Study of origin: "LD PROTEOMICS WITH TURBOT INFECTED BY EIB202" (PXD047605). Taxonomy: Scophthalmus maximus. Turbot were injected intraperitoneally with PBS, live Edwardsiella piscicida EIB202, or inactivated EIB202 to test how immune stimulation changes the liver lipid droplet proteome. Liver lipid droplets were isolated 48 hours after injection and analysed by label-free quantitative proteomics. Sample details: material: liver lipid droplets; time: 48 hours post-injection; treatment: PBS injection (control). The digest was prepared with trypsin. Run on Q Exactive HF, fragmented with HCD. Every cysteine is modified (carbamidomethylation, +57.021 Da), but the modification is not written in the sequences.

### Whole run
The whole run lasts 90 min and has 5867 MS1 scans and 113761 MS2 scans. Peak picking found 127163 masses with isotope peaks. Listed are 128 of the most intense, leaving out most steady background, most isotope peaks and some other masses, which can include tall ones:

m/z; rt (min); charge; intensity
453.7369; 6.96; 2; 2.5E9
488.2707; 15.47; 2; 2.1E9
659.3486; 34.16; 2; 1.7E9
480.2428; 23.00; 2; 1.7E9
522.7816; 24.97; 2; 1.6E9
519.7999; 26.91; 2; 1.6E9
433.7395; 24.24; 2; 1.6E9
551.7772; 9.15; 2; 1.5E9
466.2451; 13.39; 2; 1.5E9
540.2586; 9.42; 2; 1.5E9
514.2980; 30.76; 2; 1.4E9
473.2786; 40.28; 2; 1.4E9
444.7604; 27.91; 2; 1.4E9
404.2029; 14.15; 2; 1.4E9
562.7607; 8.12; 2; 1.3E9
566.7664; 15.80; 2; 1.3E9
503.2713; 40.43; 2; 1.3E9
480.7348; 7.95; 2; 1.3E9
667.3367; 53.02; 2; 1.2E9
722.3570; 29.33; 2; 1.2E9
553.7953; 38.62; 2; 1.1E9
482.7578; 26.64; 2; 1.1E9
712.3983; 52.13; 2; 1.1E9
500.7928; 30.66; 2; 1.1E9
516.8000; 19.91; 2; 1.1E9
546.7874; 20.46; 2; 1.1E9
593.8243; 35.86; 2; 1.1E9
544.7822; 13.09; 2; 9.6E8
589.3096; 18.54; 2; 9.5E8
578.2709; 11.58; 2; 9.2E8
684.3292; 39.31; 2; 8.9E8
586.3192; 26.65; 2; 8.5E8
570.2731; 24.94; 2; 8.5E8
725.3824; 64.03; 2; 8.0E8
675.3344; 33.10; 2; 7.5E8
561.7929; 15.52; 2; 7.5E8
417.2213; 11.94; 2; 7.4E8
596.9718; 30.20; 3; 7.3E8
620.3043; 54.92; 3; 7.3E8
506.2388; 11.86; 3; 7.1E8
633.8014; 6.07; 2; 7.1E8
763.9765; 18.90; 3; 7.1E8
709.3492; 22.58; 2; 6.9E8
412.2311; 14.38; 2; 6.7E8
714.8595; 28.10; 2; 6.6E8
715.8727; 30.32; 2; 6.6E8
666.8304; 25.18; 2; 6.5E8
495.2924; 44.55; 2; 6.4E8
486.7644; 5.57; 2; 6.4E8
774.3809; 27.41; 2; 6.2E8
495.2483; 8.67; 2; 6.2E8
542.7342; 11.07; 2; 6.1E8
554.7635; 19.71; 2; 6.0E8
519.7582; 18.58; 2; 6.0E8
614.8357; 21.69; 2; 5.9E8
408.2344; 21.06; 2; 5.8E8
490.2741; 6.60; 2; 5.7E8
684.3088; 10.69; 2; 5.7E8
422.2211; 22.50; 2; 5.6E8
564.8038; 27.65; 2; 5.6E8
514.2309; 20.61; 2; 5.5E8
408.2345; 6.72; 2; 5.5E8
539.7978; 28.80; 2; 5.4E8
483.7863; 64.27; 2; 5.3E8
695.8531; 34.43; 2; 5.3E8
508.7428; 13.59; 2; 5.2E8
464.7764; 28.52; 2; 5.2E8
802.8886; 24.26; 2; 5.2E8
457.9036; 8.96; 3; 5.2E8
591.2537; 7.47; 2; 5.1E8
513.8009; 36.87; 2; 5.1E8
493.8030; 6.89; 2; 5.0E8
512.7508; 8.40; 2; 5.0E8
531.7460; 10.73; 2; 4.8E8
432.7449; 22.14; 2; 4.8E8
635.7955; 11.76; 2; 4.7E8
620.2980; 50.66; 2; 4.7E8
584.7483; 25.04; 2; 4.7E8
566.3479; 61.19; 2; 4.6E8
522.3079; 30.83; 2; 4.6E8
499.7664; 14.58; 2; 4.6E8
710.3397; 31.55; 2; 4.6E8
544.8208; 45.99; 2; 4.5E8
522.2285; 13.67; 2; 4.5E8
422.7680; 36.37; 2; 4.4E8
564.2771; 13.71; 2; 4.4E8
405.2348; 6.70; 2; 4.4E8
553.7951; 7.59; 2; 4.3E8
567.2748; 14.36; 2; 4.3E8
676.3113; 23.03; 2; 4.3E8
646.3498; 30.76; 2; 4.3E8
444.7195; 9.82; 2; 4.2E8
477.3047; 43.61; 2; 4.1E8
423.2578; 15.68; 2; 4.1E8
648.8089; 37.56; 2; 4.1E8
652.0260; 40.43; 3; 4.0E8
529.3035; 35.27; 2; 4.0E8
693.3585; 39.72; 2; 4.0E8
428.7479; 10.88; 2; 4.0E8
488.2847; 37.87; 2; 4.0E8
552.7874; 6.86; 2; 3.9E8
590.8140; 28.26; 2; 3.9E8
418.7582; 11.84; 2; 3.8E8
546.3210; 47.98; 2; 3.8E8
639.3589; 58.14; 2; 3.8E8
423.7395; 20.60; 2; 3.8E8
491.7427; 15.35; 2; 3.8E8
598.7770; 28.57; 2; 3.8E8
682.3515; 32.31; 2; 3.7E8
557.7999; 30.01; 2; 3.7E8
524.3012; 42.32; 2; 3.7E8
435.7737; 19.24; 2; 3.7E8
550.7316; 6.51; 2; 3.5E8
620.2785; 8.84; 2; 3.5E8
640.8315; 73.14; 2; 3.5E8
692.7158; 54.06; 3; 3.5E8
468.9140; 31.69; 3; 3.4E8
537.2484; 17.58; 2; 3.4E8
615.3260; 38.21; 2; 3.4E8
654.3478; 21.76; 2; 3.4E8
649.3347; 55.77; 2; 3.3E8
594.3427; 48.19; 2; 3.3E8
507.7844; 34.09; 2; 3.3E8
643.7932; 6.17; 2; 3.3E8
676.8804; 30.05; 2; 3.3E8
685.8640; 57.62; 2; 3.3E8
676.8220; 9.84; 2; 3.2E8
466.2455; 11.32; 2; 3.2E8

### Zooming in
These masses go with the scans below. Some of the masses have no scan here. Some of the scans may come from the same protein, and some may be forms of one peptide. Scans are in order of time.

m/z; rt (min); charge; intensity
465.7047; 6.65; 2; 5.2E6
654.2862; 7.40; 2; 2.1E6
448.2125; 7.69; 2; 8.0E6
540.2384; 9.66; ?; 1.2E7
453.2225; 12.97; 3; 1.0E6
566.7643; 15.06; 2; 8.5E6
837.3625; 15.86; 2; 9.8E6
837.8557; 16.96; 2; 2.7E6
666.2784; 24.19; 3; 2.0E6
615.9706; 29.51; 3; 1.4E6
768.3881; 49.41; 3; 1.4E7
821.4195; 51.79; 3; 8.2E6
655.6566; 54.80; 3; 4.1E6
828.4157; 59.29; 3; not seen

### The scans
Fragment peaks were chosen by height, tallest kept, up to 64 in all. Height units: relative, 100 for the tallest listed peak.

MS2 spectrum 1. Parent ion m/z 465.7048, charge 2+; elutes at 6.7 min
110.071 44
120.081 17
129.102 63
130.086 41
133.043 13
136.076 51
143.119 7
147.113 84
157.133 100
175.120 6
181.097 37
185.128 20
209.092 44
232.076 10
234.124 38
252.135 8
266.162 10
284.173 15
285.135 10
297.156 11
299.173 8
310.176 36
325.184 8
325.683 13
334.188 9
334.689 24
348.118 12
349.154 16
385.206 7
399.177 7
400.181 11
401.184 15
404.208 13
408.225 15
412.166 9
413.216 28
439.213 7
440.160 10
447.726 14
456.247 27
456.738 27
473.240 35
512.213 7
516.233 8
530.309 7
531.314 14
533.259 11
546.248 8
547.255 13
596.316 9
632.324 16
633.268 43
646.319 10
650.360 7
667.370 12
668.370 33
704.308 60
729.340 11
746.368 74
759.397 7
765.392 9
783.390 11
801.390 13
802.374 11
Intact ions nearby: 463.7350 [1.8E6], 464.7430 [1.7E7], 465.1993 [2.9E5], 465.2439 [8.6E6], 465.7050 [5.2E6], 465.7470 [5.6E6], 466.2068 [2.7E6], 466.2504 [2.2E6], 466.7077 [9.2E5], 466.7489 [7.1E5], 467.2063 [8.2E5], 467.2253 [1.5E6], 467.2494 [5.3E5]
Candidate peptides:
1) EPACYYK, 98%
Protein: C3/C5 convertase (LOC118301188, A0A8D3ADK6)
Peak annotations:
y1	147.113
y2	310.176
y3	473.240
y4	633.268
y5	704.308
y6++	401.184
y1-H2O	129.102
y1-NH3	130.086
b2-H2O	209.092
b4-H2O	440.160
immonium C(cam)	133.043
immonium Y	136.076
Likely co-fragmented peptide: NFHFVHK (2+, m/z 464.74): y2 284.173, b3 399.177, y4 530.309, b4 546.248, y5 667.370

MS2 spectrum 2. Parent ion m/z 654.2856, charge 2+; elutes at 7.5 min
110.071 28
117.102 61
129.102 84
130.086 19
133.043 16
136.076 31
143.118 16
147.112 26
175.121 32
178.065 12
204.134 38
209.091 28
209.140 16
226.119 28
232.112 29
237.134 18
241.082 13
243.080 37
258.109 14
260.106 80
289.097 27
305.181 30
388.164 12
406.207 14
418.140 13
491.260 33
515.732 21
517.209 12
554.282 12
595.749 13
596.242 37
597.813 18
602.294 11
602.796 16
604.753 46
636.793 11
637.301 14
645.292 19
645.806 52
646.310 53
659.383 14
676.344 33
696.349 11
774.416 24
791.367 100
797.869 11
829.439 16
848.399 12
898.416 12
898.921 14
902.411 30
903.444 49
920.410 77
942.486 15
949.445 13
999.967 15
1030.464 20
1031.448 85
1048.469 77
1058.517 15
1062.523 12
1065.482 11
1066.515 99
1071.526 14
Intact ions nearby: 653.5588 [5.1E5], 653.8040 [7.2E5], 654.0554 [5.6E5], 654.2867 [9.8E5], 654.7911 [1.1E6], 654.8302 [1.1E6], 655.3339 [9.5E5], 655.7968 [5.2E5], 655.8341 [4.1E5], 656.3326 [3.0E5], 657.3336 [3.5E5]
Candidate peptides:
1) VCQEN(+0.98)GQWTGK, 99%
Protein: C3/C5 convertase (LOC118301188, A0A8D3ADK6)
Peak annotations:
y1	147.112
y2	204.134
y3	305.181
y4	491.260
y6	676.344
y7	791.367
y8	920.410
y9	1048.469
y10++	604.753
b2	260.106
b3	388.164
b4	517.209
y1-H2O	129.102
y1-NH3	130.086
y5-NH3	602.294
y9-H2O	1030.464
y9-NH3	1031.448
y9-H2O++	515.732
y10-H2O++	595.749
y10-NH3++	596.242
a2	232.112
internal QE	258.109
internal CQ	289.097
internal CQE	418.140
immonium C(cam)	133.043

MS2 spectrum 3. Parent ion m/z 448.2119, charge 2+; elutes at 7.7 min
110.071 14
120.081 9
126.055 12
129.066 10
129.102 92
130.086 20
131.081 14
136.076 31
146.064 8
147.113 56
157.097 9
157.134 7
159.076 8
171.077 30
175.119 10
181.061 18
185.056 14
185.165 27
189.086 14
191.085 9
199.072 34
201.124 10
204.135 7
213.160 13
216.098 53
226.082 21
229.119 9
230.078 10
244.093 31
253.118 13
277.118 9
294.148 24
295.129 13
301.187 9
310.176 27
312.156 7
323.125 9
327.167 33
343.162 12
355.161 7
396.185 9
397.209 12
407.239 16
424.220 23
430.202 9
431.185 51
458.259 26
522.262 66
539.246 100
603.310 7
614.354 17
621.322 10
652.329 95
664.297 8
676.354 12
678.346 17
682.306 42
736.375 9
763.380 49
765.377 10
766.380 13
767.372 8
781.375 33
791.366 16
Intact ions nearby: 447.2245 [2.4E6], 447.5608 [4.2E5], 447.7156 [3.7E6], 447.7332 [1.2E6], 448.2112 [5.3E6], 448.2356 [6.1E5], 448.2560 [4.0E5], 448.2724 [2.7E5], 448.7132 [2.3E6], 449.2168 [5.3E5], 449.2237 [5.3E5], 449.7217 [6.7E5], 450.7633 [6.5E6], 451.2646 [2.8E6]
Candidate peptides:
1) NELDNYK, 99%
Protein: C3/C5 convertase (LOC118301188, A0A8D3ADK6)
Peak annotations:
y1	147.113
y2	310.176
y3	424.220
y4	539.246
y5	652.329
y6	781.375
b2	244.093
y1-H2O	129.102
y1-NH3	130.086
b2-H2O	226.082
a2	216.098
internal LDN	343.162
immonium Y	136.076

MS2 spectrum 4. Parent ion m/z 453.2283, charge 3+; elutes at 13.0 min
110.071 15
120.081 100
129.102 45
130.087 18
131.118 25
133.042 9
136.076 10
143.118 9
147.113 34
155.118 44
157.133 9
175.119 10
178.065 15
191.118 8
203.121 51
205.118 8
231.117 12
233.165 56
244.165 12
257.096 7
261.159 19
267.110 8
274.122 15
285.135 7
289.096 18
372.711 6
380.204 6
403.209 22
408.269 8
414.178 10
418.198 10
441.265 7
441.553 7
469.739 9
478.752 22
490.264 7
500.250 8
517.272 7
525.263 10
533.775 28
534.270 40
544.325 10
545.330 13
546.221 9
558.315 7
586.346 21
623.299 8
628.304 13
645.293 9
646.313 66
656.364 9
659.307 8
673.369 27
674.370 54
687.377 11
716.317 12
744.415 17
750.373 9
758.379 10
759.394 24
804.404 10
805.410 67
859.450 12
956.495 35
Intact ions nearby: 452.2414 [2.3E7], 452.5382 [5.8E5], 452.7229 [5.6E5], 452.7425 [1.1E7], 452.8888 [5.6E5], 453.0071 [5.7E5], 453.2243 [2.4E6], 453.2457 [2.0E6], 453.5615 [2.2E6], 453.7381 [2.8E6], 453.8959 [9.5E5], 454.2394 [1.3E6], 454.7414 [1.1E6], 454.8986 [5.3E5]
Candidate peptides:
1) LCQPDGTWRPK, 99%
Protein: C3/C5 convertase (LOC118301188, A0A8D3ADK6)
Peak annotations:
y1	147.113
y2	244.165
y4	586.346
y6	744.415
y6++	372.711
y7	859.450
y8	956.495
y8++	478.752
b2	274.122
y1-H2O	129.102
y1-NH3	130.087
y9-H2O++	533.775
y9-NH3++	534.270
immonium C(cam)	133.042

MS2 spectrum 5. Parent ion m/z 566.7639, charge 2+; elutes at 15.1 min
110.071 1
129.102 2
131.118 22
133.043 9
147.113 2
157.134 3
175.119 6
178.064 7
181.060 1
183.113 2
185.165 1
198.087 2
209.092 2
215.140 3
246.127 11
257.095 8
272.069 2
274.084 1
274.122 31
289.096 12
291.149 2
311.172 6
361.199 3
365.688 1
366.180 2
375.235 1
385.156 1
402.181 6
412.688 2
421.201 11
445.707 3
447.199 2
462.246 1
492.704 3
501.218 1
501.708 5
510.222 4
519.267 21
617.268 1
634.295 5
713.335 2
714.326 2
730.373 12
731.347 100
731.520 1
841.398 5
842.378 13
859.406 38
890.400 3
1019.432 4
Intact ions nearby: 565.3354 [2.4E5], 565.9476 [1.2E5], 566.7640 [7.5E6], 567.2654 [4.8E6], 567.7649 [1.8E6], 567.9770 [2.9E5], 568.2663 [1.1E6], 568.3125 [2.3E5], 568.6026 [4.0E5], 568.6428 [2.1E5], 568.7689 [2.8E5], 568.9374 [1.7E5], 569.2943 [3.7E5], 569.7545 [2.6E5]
Compared with scan 4, the neutral mass is about 225.15 Da lighter. Shared peaks include that scan's b2. Moved by the same mass, divided by the ion's charge: that scan's y4 to 361.199 (y2 here), y6 to 519.267 (y4 here), y7 to 634.295 (y5 here), y8 to 731.347 (y6 here), y8++ to 366.180 (y6++ here).
Candidate peptides:
1) LCQPDGTWR, 99%
Protein: C3/C5 convertase (LOC118301188, A0A8D3ADK6)
Peak annotations:
y1	175.119
y2	361.199
y3	462.246
y4	519.267
y5	634.295
y6	731.347
y6++	366.180
y7	859.406
y8	1019.432
y8++	510.222
b2	274.122
b3	402.181
y5-NH3	617.268
y6-H2O	713.335
y6-NH3	714.326
y7-H2O	841.398
y7-NH3	842.378
y7-H2O++	421.201
y8-H2O++	501.218
y8-NH3++	501.708
b3-NH3	385.156
a2	246.127
internal CQ	289.096
immonium C(cam)	133.043

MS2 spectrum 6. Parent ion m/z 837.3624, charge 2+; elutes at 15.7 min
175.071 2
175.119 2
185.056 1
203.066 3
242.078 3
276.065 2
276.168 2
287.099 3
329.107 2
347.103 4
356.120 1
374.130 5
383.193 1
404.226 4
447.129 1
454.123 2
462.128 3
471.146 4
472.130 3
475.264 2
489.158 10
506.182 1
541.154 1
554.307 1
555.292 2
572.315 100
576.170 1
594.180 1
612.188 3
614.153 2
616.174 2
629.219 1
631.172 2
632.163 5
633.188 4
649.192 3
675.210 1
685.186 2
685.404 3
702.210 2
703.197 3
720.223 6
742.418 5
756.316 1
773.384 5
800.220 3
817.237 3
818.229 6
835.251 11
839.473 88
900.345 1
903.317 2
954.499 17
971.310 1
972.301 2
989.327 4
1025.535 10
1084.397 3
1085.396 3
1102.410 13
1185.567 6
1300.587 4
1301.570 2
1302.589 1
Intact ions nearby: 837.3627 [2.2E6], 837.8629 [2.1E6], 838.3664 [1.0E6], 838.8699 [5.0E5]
Candidate peptides:
1) DSGNDCADPGIPAGATR, 99%
Protein: C3/C5 convertase (LOC118301188, A0A8D3ADK6)
Peak annotations:
y1	175.119
y2	276.168
y4	404.226
y5	475.264
y6	572.315
y7	685.404
y8	742.418
y9	839.473
y10	954.499
y11	1025.535
y12	1185.567
y13	1300.587
b2	203.066
b4	374.130
b5	489.158
b6	649.192
b7	720.223
b8	835.251
b10	989.327
b11	1102.410
y6-H2O	554.307
y6-NH3	555.292
b2-H2O	185.056
b3-H2O	242.078
b4-H2O	356.120
b5-H2O	471.146
b5-NH3	472.130
b6-H2O	631.172
b6-NH3	632.163
b7-H2O	702.210
b7-NH3	703.197
b8-H2O	817.237
b8-NH3	818.229
b10-H2O	971.310
b10-NH3	972.301
b11-H2O	1084.397
a2	175.071
internal DC	276.065
internal GND	287.099
internal DCA	347.103
internal DPGI	383.193
internal GNDC	447.129
internal DCAD	462.128
b11-H2O isotope	1085.396

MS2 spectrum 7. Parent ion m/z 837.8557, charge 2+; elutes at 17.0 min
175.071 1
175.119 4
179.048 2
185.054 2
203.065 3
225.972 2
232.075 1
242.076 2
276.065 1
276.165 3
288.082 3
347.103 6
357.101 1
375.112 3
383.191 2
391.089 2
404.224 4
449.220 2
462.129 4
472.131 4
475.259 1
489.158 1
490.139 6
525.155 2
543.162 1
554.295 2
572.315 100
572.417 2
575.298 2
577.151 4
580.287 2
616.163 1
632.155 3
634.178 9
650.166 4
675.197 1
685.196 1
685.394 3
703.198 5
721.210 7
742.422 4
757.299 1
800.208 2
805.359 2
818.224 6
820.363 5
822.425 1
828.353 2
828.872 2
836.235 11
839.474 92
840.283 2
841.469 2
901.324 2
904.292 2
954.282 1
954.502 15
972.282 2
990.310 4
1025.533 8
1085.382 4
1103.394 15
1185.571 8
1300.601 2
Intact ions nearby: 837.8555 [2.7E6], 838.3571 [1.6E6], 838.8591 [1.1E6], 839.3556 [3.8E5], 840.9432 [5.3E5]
Against scan 6, this peptide measures about 0.99 Da heavier. The peaks in common include scan 6's y6, y7, y8, y9, y10, y11, y12 and y13. Shifted by that mass: scan 6's b4 to 375.112, b5 to 490.139, b6 to 650.166, b7 to 721.210, b8 to 836.235.
Candidate peptides:
1) DSGN(+0.98)DCADPGIPAGATR, 99%
Protein: C3/C5 convertase (LOC118301188, A0A8D3ADK6)
Peak annotations:
y1	175.119
y2	276.165
y4	404.224
y5	475.259
y6	572.315
y7	685.394
y8	742.422
y9	839.474
y10	954.502
y11	1025.533
y12	1185.571
y13	1300.601
b2	203.065
b4	375.112
b5	490.139
b6	650.166
b7	721.210
b8	836.235
b10	990.310
b11	1103.394
y6-H2O	554.295
b2-H2O	185.054
b3-H2O	242.076
b4-H2O	357.101
b5-H2O	472.131
b6-H2O	632.155
b7-H2O	703.198
b8-H2O	818.224
b10-H2O	972.282
b11-H2O	1085.382
a2	175.071
internal CA	232.075
internal DC	276.065
internal GN(+0.98)D	288.082
internal DCA	347.103
internal DPGI	383.191
internal N(+0.98)DC	391.089
internal N(+0.98)DCA	462.129

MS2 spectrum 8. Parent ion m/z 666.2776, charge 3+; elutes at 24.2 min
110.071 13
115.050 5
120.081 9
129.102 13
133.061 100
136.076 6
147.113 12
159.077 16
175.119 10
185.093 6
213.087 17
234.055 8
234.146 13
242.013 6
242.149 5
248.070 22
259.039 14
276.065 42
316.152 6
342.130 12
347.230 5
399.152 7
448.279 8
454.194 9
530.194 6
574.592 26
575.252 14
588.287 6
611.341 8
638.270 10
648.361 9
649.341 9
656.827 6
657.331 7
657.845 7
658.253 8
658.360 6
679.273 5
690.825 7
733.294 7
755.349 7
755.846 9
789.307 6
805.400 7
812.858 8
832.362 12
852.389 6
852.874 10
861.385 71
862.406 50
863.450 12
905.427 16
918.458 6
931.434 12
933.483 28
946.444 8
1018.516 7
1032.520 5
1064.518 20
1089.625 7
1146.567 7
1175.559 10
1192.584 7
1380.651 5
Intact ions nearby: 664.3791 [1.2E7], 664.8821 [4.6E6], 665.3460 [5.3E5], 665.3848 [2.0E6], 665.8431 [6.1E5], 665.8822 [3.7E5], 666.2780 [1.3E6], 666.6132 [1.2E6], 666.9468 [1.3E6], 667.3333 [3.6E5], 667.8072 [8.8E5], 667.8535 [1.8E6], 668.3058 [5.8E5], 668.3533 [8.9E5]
Candidate peptides:
1) DCPDEGMQMAGGHYTLSK, 99%
Protein: C3/C5 convertase (LOC118301188, A0A8D3ADK6)
Peak annotations:
y1	147.113
y2	234.146
y3	347.230
y4	448.279
y5	611.341
y9	933.483
y10	1064.518
y11	1192.584
y13	1380.651
y13++	690.825
y14++	755.349
y15++	812.858
y16++	861.385
y16+++	574.592
b2	276.065
y1-H2O	129.102
y11-NH3	1175.559
y11-NH3++	588.287
y16-H2O++	852.389
y16-NH3++	852.874
a2	248.070
internal PDE	342.130
internal PDEG	399.152
internal PDEGM	530.194
internal PDEGMQ	658.253
immonium H	110.071
immonium Y	136.076
y14++ isotope	755.846

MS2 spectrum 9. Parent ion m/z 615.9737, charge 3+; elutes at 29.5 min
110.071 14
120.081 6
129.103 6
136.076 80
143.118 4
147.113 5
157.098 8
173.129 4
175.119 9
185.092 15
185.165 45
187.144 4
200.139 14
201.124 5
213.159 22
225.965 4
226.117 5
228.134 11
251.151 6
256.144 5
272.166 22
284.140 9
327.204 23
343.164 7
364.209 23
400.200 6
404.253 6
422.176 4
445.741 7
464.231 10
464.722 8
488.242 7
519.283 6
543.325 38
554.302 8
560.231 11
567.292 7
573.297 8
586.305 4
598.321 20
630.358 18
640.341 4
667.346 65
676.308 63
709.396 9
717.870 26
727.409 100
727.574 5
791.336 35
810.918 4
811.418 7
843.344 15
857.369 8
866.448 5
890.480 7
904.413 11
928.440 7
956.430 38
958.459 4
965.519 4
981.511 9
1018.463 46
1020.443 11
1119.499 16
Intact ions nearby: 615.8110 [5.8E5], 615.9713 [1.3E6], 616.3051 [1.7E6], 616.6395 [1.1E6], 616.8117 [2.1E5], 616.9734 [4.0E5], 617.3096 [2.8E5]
Candidate peptides:
1) VYHCPEGLYPSPALSR, 99%
Protein: C3/C5 convertase (LOC118301188, A0A8D3ADK6)
Peak annotations:
y1	175.119
y5	543.325
y5++	272.166
y6	630.358
y7	727.409
y7++	364.209
y8	890.480
y8++	445.741
b3	400.200
b4	560.231
b7	843.344
b7++	422.176
b8	956.430
b9	1119.499
y7-H2O	709.396
y11-H2O++	586.305
a8	928.440
internal PS-CO	157.098
internal LS-CO	173.129
internal PS	185.092
internal LS	201.124
immonium H	110.071
immonium Y	136.076

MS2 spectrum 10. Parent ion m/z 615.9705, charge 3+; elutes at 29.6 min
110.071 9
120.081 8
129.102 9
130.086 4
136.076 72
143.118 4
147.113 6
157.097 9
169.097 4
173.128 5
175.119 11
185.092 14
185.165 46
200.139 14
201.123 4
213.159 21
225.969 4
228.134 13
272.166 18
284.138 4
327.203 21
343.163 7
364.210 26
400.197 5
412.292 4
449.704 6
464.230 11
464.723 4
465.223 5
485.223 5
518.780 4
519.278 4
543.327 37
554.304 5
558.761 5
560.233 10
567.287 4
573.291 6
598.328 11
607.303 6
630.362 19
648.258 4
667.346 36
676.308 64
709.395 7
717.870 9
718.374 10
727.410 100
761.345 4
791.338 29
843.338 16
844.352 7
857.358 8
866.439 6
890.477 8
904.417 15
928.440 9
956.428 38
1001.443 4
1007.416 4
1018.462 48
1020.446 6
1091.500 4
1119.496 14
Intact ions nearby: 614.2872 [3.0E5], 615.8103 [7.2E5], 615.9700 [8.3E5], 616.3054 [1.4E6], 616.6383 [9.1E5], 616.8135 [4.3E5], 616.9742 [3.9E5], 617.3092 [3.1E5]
The same precursor as scan 9 and at about the same time. Recurring here: scan 9's b9, y1, y5, y5++, y6, y7, y7++ and y8.
Candidate peptides:
1) VYHCPEGLYPSPALSR, 99%
Protein: C3/C5 convertase (LOC118301188, A0A8D3ADK6)
Peak annotations:
y1	175.119
y5	543.327
y5++	272.166
y6	630.362
y7	727.410
y7++	364.210
y8	890.477
b3	400.197
b4	560.233
b7	843.338
b8	956.428
b9	1119.496
y7-H2O	709.395
a8	928.440
a9	1091.500
internal PS-CO	157.097
internal PA	169.097
internal LS-CO	173.128
internal PS	185.092
internal LS	201.123
immonium H	110.071
immonium Y	136.076

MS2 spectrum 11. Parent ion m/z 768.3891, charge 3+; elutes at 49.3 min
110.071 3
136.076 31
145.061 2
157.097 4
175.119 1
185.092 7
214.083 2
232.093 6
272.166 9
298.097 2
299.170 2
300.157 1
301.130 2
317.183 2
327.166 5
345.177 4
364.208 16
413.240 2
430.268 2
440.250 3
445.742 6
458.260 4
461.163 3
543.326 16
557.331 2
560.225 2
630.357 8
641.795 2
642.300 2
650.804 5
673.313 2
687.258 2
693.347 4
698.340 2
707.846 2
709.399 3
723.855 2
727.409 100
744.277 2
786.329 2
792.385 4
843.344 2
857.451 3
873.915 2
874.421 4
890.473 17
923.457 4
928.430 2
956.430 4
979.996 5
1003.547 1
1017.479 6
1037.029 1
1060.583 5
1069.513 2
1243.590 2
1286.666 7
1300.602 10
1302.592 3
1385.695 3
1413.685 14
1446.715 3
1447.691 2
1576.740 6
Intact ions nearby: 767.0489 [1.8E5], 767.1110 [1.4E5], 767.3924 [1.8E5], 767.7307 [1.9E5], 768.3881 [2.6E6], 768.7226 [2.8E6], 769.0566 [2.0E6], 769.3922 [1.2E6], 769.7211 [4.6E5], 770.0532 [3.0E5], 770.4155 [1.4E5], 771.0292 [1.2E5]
Relative to scan 9, the neutral mass is about 457.25 Da heavier. Shared peaks include that scan's y1, y5, y5++, y6, y7, y7++, y8 and y8++. Moved by the same mass, divided by the ion's charge: that scan's b3 to 857.451 (b8 here), b4 to 1017.479 (b9 here), b7 to 1300.602 (b12 here), b7++ to 650.804 (b12++ here), b8 to 1413.685 (b13 here).
Candidate peptides:
1) SGSLLVYHCPEGLYPSPALSR, 99%
Protein: C3/C5 convertase (LOC118301188, A0A8D3ADK6)
Peak annotations:
y1	175.119
y5	543.326
y5++	272.166
y6	630.357
y7	727.409
y7++	364.208
y8	890.473
y8++	445.742
y9	1003.547
y10	1060.583
y12	1286.666
y13	1446.715
y13++	723.855
y14++	792.385
y15++	873.915
y16++	923.457
y17++	979.996
b2	145.061
b3	232.093
b4	345.177
b5	458.260
b6	557.331
b8	857.451
b9	1017.479
b11	1243.590
b12	1300.602
b12++	650.804
b13	1413.685
b14	1576.740
y7-H2O	709.399
b3-H2O	214.083
b4-H2O	327.166
b5-H2O	440.250
b12-H2O++	641.795
b13-H2O++	698.340
a4	317.183
a5	430.268
a13	1385.695
internal PS-CO	157.097
internal PS	185.092
internal HC	298.097
internal EGL	300.157
internal YH	301.130
internal YHC	461.163
internal VYHC	560.225
immonium H	110.071
immonium Y	136.076
b12-H2O++ isotope	642.300

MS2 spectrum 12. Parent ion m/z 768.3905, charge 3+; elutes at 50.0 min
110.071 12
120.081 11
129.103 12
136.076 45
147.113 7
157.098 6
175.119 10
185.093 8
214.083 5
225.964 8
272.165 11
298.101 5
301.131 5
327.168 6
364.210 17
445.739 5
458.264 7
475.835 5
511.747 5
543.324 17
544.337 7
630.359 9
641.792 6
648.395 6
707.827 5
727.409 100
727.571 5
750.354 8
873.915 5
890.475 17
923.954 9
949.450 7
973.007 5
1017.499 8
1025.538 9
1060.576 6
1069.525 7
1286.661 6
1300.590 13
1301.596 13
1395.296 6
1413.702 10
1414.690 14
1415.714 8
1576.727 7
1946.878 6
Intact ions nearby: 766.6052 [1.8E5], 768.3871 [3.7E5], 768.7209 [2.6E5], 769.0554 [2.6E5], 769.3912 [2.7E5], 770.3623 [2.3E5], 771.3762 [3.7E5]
The same precursor as scan 11. Recurring here: that scan's y6, y7, y7++, y8, y8++, y10, y12 and y15++.
Candidate peptides:
1) SGSLLVYHCPEGLYPSPALSR, 99%
Protein: C3/C5 convertase (LOC118301188, A0A8D3ADK6)
Peak annotations:
y1	175.119
y5	543.324
y5++	272.165
y6	630.359
y7	727.409
y7++	364.210
y8	890.475
y8++	445.739
y10	1060.576
y12	1286.661
y15++	873.915
b5	458.264
b9	1017.499
b12	1300.590
b13	1413.702
b14	1576.727
b3-H2O	214.083
b4-H2O	327.168
b12-H2O++	641.792
internal PS-CO	157.098
internal PS	185.093
internal YH	301.131
immonium H	110.071
immonium Y	136.076
b12 isotope	1301.596

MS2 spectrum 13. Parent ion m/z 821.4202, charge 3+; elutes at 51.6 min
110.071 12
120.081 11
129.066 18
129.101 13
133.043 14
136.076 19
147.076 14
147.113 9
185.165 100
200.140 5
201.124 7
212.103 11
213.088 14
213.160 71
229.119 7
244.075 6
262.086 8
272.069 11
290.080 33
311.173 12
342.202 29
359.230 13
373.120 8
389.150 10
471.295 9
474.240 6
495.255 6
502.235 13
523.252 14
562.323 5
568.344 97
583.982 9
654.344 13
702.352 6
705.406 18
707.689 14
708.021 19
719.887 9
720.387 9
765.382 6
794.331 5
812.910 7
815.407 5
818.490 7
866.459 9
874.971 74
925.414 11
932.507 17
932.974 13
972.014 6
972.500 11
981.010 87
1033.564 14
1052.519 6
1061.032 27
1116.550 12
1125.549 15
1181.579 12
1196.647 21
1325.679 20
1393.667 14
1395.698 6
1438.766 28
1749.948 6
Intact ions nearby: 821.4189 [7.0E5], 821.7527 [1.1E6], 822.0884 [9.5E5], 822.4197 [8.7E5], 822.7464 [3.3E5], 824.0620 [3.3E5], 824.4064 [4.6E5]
Candidate peptides:
1) IVECPDPNVLEYTNIHPPQVK, 99%
Protein: C3/C5 convertase (LOC118301188, A0A8D3ADK6)
Peak annotations:
y1	147.113
y4	471.295
y5	568.344
y6	705.406
y7	818.490
y9	1033.564
y10	1196.647
y11	1325.679
y12	1438.766
y12++	719.887
y15++	874.971
y17++	981.010
y18++	1061.032
y18+++	707.689
y19++	1125.549
b2	213.160
b3	342.202
b4	502.235
b8	925.414
y1-H2O	129.101
y11-H2O++	654.344
y15-NH3++	866.459
y17-H2O++	972.014
y17-NH3++	972.500
y18-NH3++	1052.519
y19-H2O++	1116.550
a2	185.165
a4	474.240
prec-H2O+++	815.407
internal VE-CO	201.124
internal PN	212.103
internal PD	213.088
internal VE	229.119
internal EC-CO	262.086
internal EC-H2O	272.069
internal EC	290.080
internal PNV	311.173
internal CPD	373.120
internal VEC	389.150
internal PDPNV	523.252
immonium H	110.071
immonium C(cam)	133.043
immonium Y	136.076
y18+++ isotope	708.021
y12++ isotope	720.387

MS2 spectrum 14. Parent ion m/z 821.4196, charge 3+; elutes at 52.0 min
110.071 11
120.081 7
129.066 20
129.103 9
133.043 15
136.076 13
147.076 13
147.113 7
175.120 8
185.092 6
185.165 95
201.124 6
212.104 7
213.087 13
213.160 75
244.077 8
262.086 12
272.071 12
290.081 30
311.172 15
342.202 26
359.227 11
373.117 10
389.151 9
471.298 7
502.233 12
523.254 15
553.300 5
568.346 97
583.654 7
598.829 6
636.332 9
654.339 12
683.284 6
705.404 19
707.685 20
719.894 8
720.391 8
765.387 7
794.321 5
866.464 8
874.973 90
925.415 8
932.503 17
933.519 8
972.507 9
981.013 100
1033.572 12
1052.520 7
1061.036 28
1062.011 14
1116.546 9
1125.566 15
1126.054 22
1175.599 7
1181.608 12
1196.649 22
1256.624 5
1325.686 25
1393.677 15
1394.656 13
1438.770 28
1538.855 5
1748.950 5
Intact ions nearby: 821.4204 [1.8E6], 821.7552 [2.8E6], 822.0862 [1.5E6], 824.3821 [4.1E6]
The same precursor as scan 13 and at about the same time. Recurring here: scan 13's y11, y12, y12++, y15++, y17++, y18++, y18+++ and y19++.
Candidate peptides:
1) IVECPDPNVLEYTNIHPPQVK, 99%
Protein: C3/C5 convertase (LOC118301188, A0A8D3ADK6)
Peak annotations:
y1	147.113
y4	471.298
y5	568.346
y6	705.404
y9	1033.572
y10	1196.649
y10++	598.829
y11	1325.686
y12	1438.770
y12++	719.894
y15	1748.950
y15++	874.973
y17++	981.013
y18++	1061.036
y18+++	707.685
y19++	1125.566
b2	213.160
b3	342.202
b4	502.233
b8	925.415
y1-H2O	129.103
y11-H2O++	654.339
y15-NH3++	866.464
y17-NH3++	972.507
y18-NH3++	1052.520
y19-H2O++	1116.546
a2	185.165
internal PD-CO	185.092
internal PN	212.104
internal PD	213.087
internal EC-CO	262.086
internal EC-H2O	272.071
internal EC	290.081
internal PNV	311.172
internal CPD	373.117
internal VEC	389.151
internal PDPNV	523.254
internal PNVLE	553.300
immonium H	110.071
immonium C(cam)	133.043
immonium Y	136.076
y12++ isotope	720.391

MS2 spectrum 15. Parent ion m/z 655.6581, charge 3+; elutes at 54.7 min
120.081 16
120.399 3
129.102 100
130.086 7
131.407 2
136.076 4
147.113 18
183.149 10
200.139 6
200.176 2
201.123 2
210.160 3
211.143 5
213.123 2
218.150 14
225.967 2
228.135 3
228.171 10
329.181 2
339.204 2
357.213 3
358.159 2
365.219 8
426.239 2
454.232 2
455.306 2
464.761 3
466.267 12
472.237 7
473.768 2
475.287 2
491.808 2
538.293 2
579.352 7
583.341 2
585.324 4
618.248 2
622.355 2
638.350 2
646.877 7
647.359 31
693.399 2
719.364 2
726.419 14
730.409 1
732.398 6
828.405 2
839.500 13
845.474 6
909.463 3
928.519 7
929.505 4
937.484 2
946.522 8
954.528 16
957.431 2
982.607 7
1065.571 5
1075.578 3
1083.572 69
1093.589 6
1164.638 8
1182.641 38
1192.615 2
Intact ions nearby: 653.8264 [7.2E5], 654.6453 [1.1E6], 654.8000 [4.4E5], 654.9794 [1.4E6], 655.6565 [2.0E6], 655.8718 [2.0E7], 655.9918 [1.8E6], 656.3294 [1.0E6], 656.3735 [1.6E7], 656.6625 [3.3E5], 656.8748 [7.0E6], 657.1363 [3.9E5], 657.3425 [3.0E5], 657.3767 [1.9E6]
Candidate peptides:
1) HTYDTPLEVSEAFGSAIK, 85%
Protein: C3/C5 convertase (LOC118301188, A0A8D3ADK6)
Peak annotations:
y1	147.113
y5	475.287
y6	622.355
y7	693.399
y9	909.463
b5	618.248
b6++	358.159
b7	828.405
b8	957.431
y1-H2O	129.102
y1-NH3	130.086
y4-NH3++	201.123
immonium F	120.081
immonium Y	136.076
Likely co-fragmented peptide: KVEDLFLTFAK (2+, m/z 655.87): y2 218.150, b2 228.171, b3 357.213, y3 365.219, y4 466.267, b4 472.237, y5 579.352, b5 585.324, y6 726.419, y7 839.500, b7 845.474, b8 946.522, y8 954.528, y9 1083.572, b9 1093.589, y10 1182.641

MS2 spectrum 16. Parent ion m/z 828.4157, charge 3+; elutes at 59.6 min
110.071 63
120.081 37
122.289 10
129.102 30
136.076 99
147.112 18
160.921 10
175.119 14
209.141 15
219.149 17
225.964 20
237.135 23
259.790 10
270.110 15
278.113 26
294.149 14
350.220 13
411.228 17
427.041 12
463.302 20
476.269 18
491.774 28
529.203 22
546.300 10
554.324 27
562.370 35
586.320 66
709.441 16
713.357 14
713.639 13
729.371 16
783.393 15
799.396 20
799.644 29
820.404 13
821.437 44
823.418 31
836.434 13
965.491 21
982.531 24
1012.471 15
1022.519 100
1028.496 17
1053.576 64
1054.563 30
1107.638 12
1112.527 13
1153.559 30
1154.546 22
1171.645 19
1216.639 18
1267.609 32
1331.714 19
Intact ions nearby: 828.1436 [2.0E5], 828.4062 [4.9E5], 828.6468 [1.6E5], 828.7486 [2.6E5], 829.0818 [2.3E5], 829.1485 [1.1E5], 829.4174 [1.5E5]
Candidate peptides:
1) HVIIVFTDGAYNMGGSPTFTVEK, 99%
Protein: C3/C5 convertase (LOC118301188, A0A8D3ADK6)
Peak annotations:
y1	147.112
y4	476.269
y7	821.437
y7++	411.228
y9	965.491
y10	1022.519
y11	1153.559
y12	1267.609
b2	237.135
b3	350.220
b4	463.302
b5	562.370
b6	709.441
b9	982.531
b9++	491.774
b10	1053.576
b11	1216.639
y1-H2O	129.102
a2	209.141
internal YN	278.113
immonium H	110.071
immonium F	120.081
immonium Y	136.076

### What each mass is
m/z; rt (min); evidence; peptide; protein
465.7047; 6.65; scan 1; EPACYYK; C3/C5 convertase (A0A8D3ADK6)
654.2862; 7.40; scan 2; VCQEN(+0.98)GQWTGK; C3/C5 convertase (A0A8D3ADK6)
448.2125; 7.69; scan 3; NELDNYK; C3/C5 convertase (A0A8D3ADK6)
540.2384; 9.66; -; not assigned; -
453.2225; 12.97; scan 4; LCQPDGTWRPK; C3/C5 convertase (A0A8D3ADK6)
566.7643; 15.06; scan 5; LCQPDGTWR; C3/C5 convertase (A0A8D3ADK6)
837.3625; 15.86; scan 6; DSGNDCADPGIPAGATR; C3/C5 convertase (A0A8D3ADK6)
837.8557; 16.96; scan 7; DSGN(+0.98)DCADPGIPAGATR; C3/C5 convertase (A0A8D3ADK6)
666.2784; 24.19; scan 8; DCPDEGMQMAGGHYTLSK; C3/C5 convertase (A0A8D3ADK6)
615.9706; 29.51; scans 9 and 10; VYHCPEGLYPSPALSR; C3/C5 convertase (A0A8D3ADK6)
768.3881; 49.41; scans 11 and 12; SGSLLVYHCPEGLYPSPALSR; C3/C5 convertase (A0A8D3ADK6)
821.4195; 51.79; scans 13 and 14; IVECPDPNVLEYTNIHPPQVK; C3/C5 convertase (A0A8D3ADK6)
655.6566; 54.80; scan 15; HTYDTPLEVSEAFGSAIK; C3/C5 convertase (A0A8D3ADK6)
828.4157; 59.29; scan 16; HVIIVFTDGAYNMGGSPTFTVEK; C3/C5 convertase (A0A8D3ADK6)

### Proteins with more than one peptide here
- Scans 1, 2, 3, 4, 5, 6, 7, 8, 9, 10, 11, 12, 13, 14, 15 and 16: 12 peptides of C3/C5 convertase (LOC118301188, A0A8D3ADK6). These scans cover residues 36-53, 57-88, 99-119, 160-176, 204-239, 335-341 and 380-402 of its 773 residues.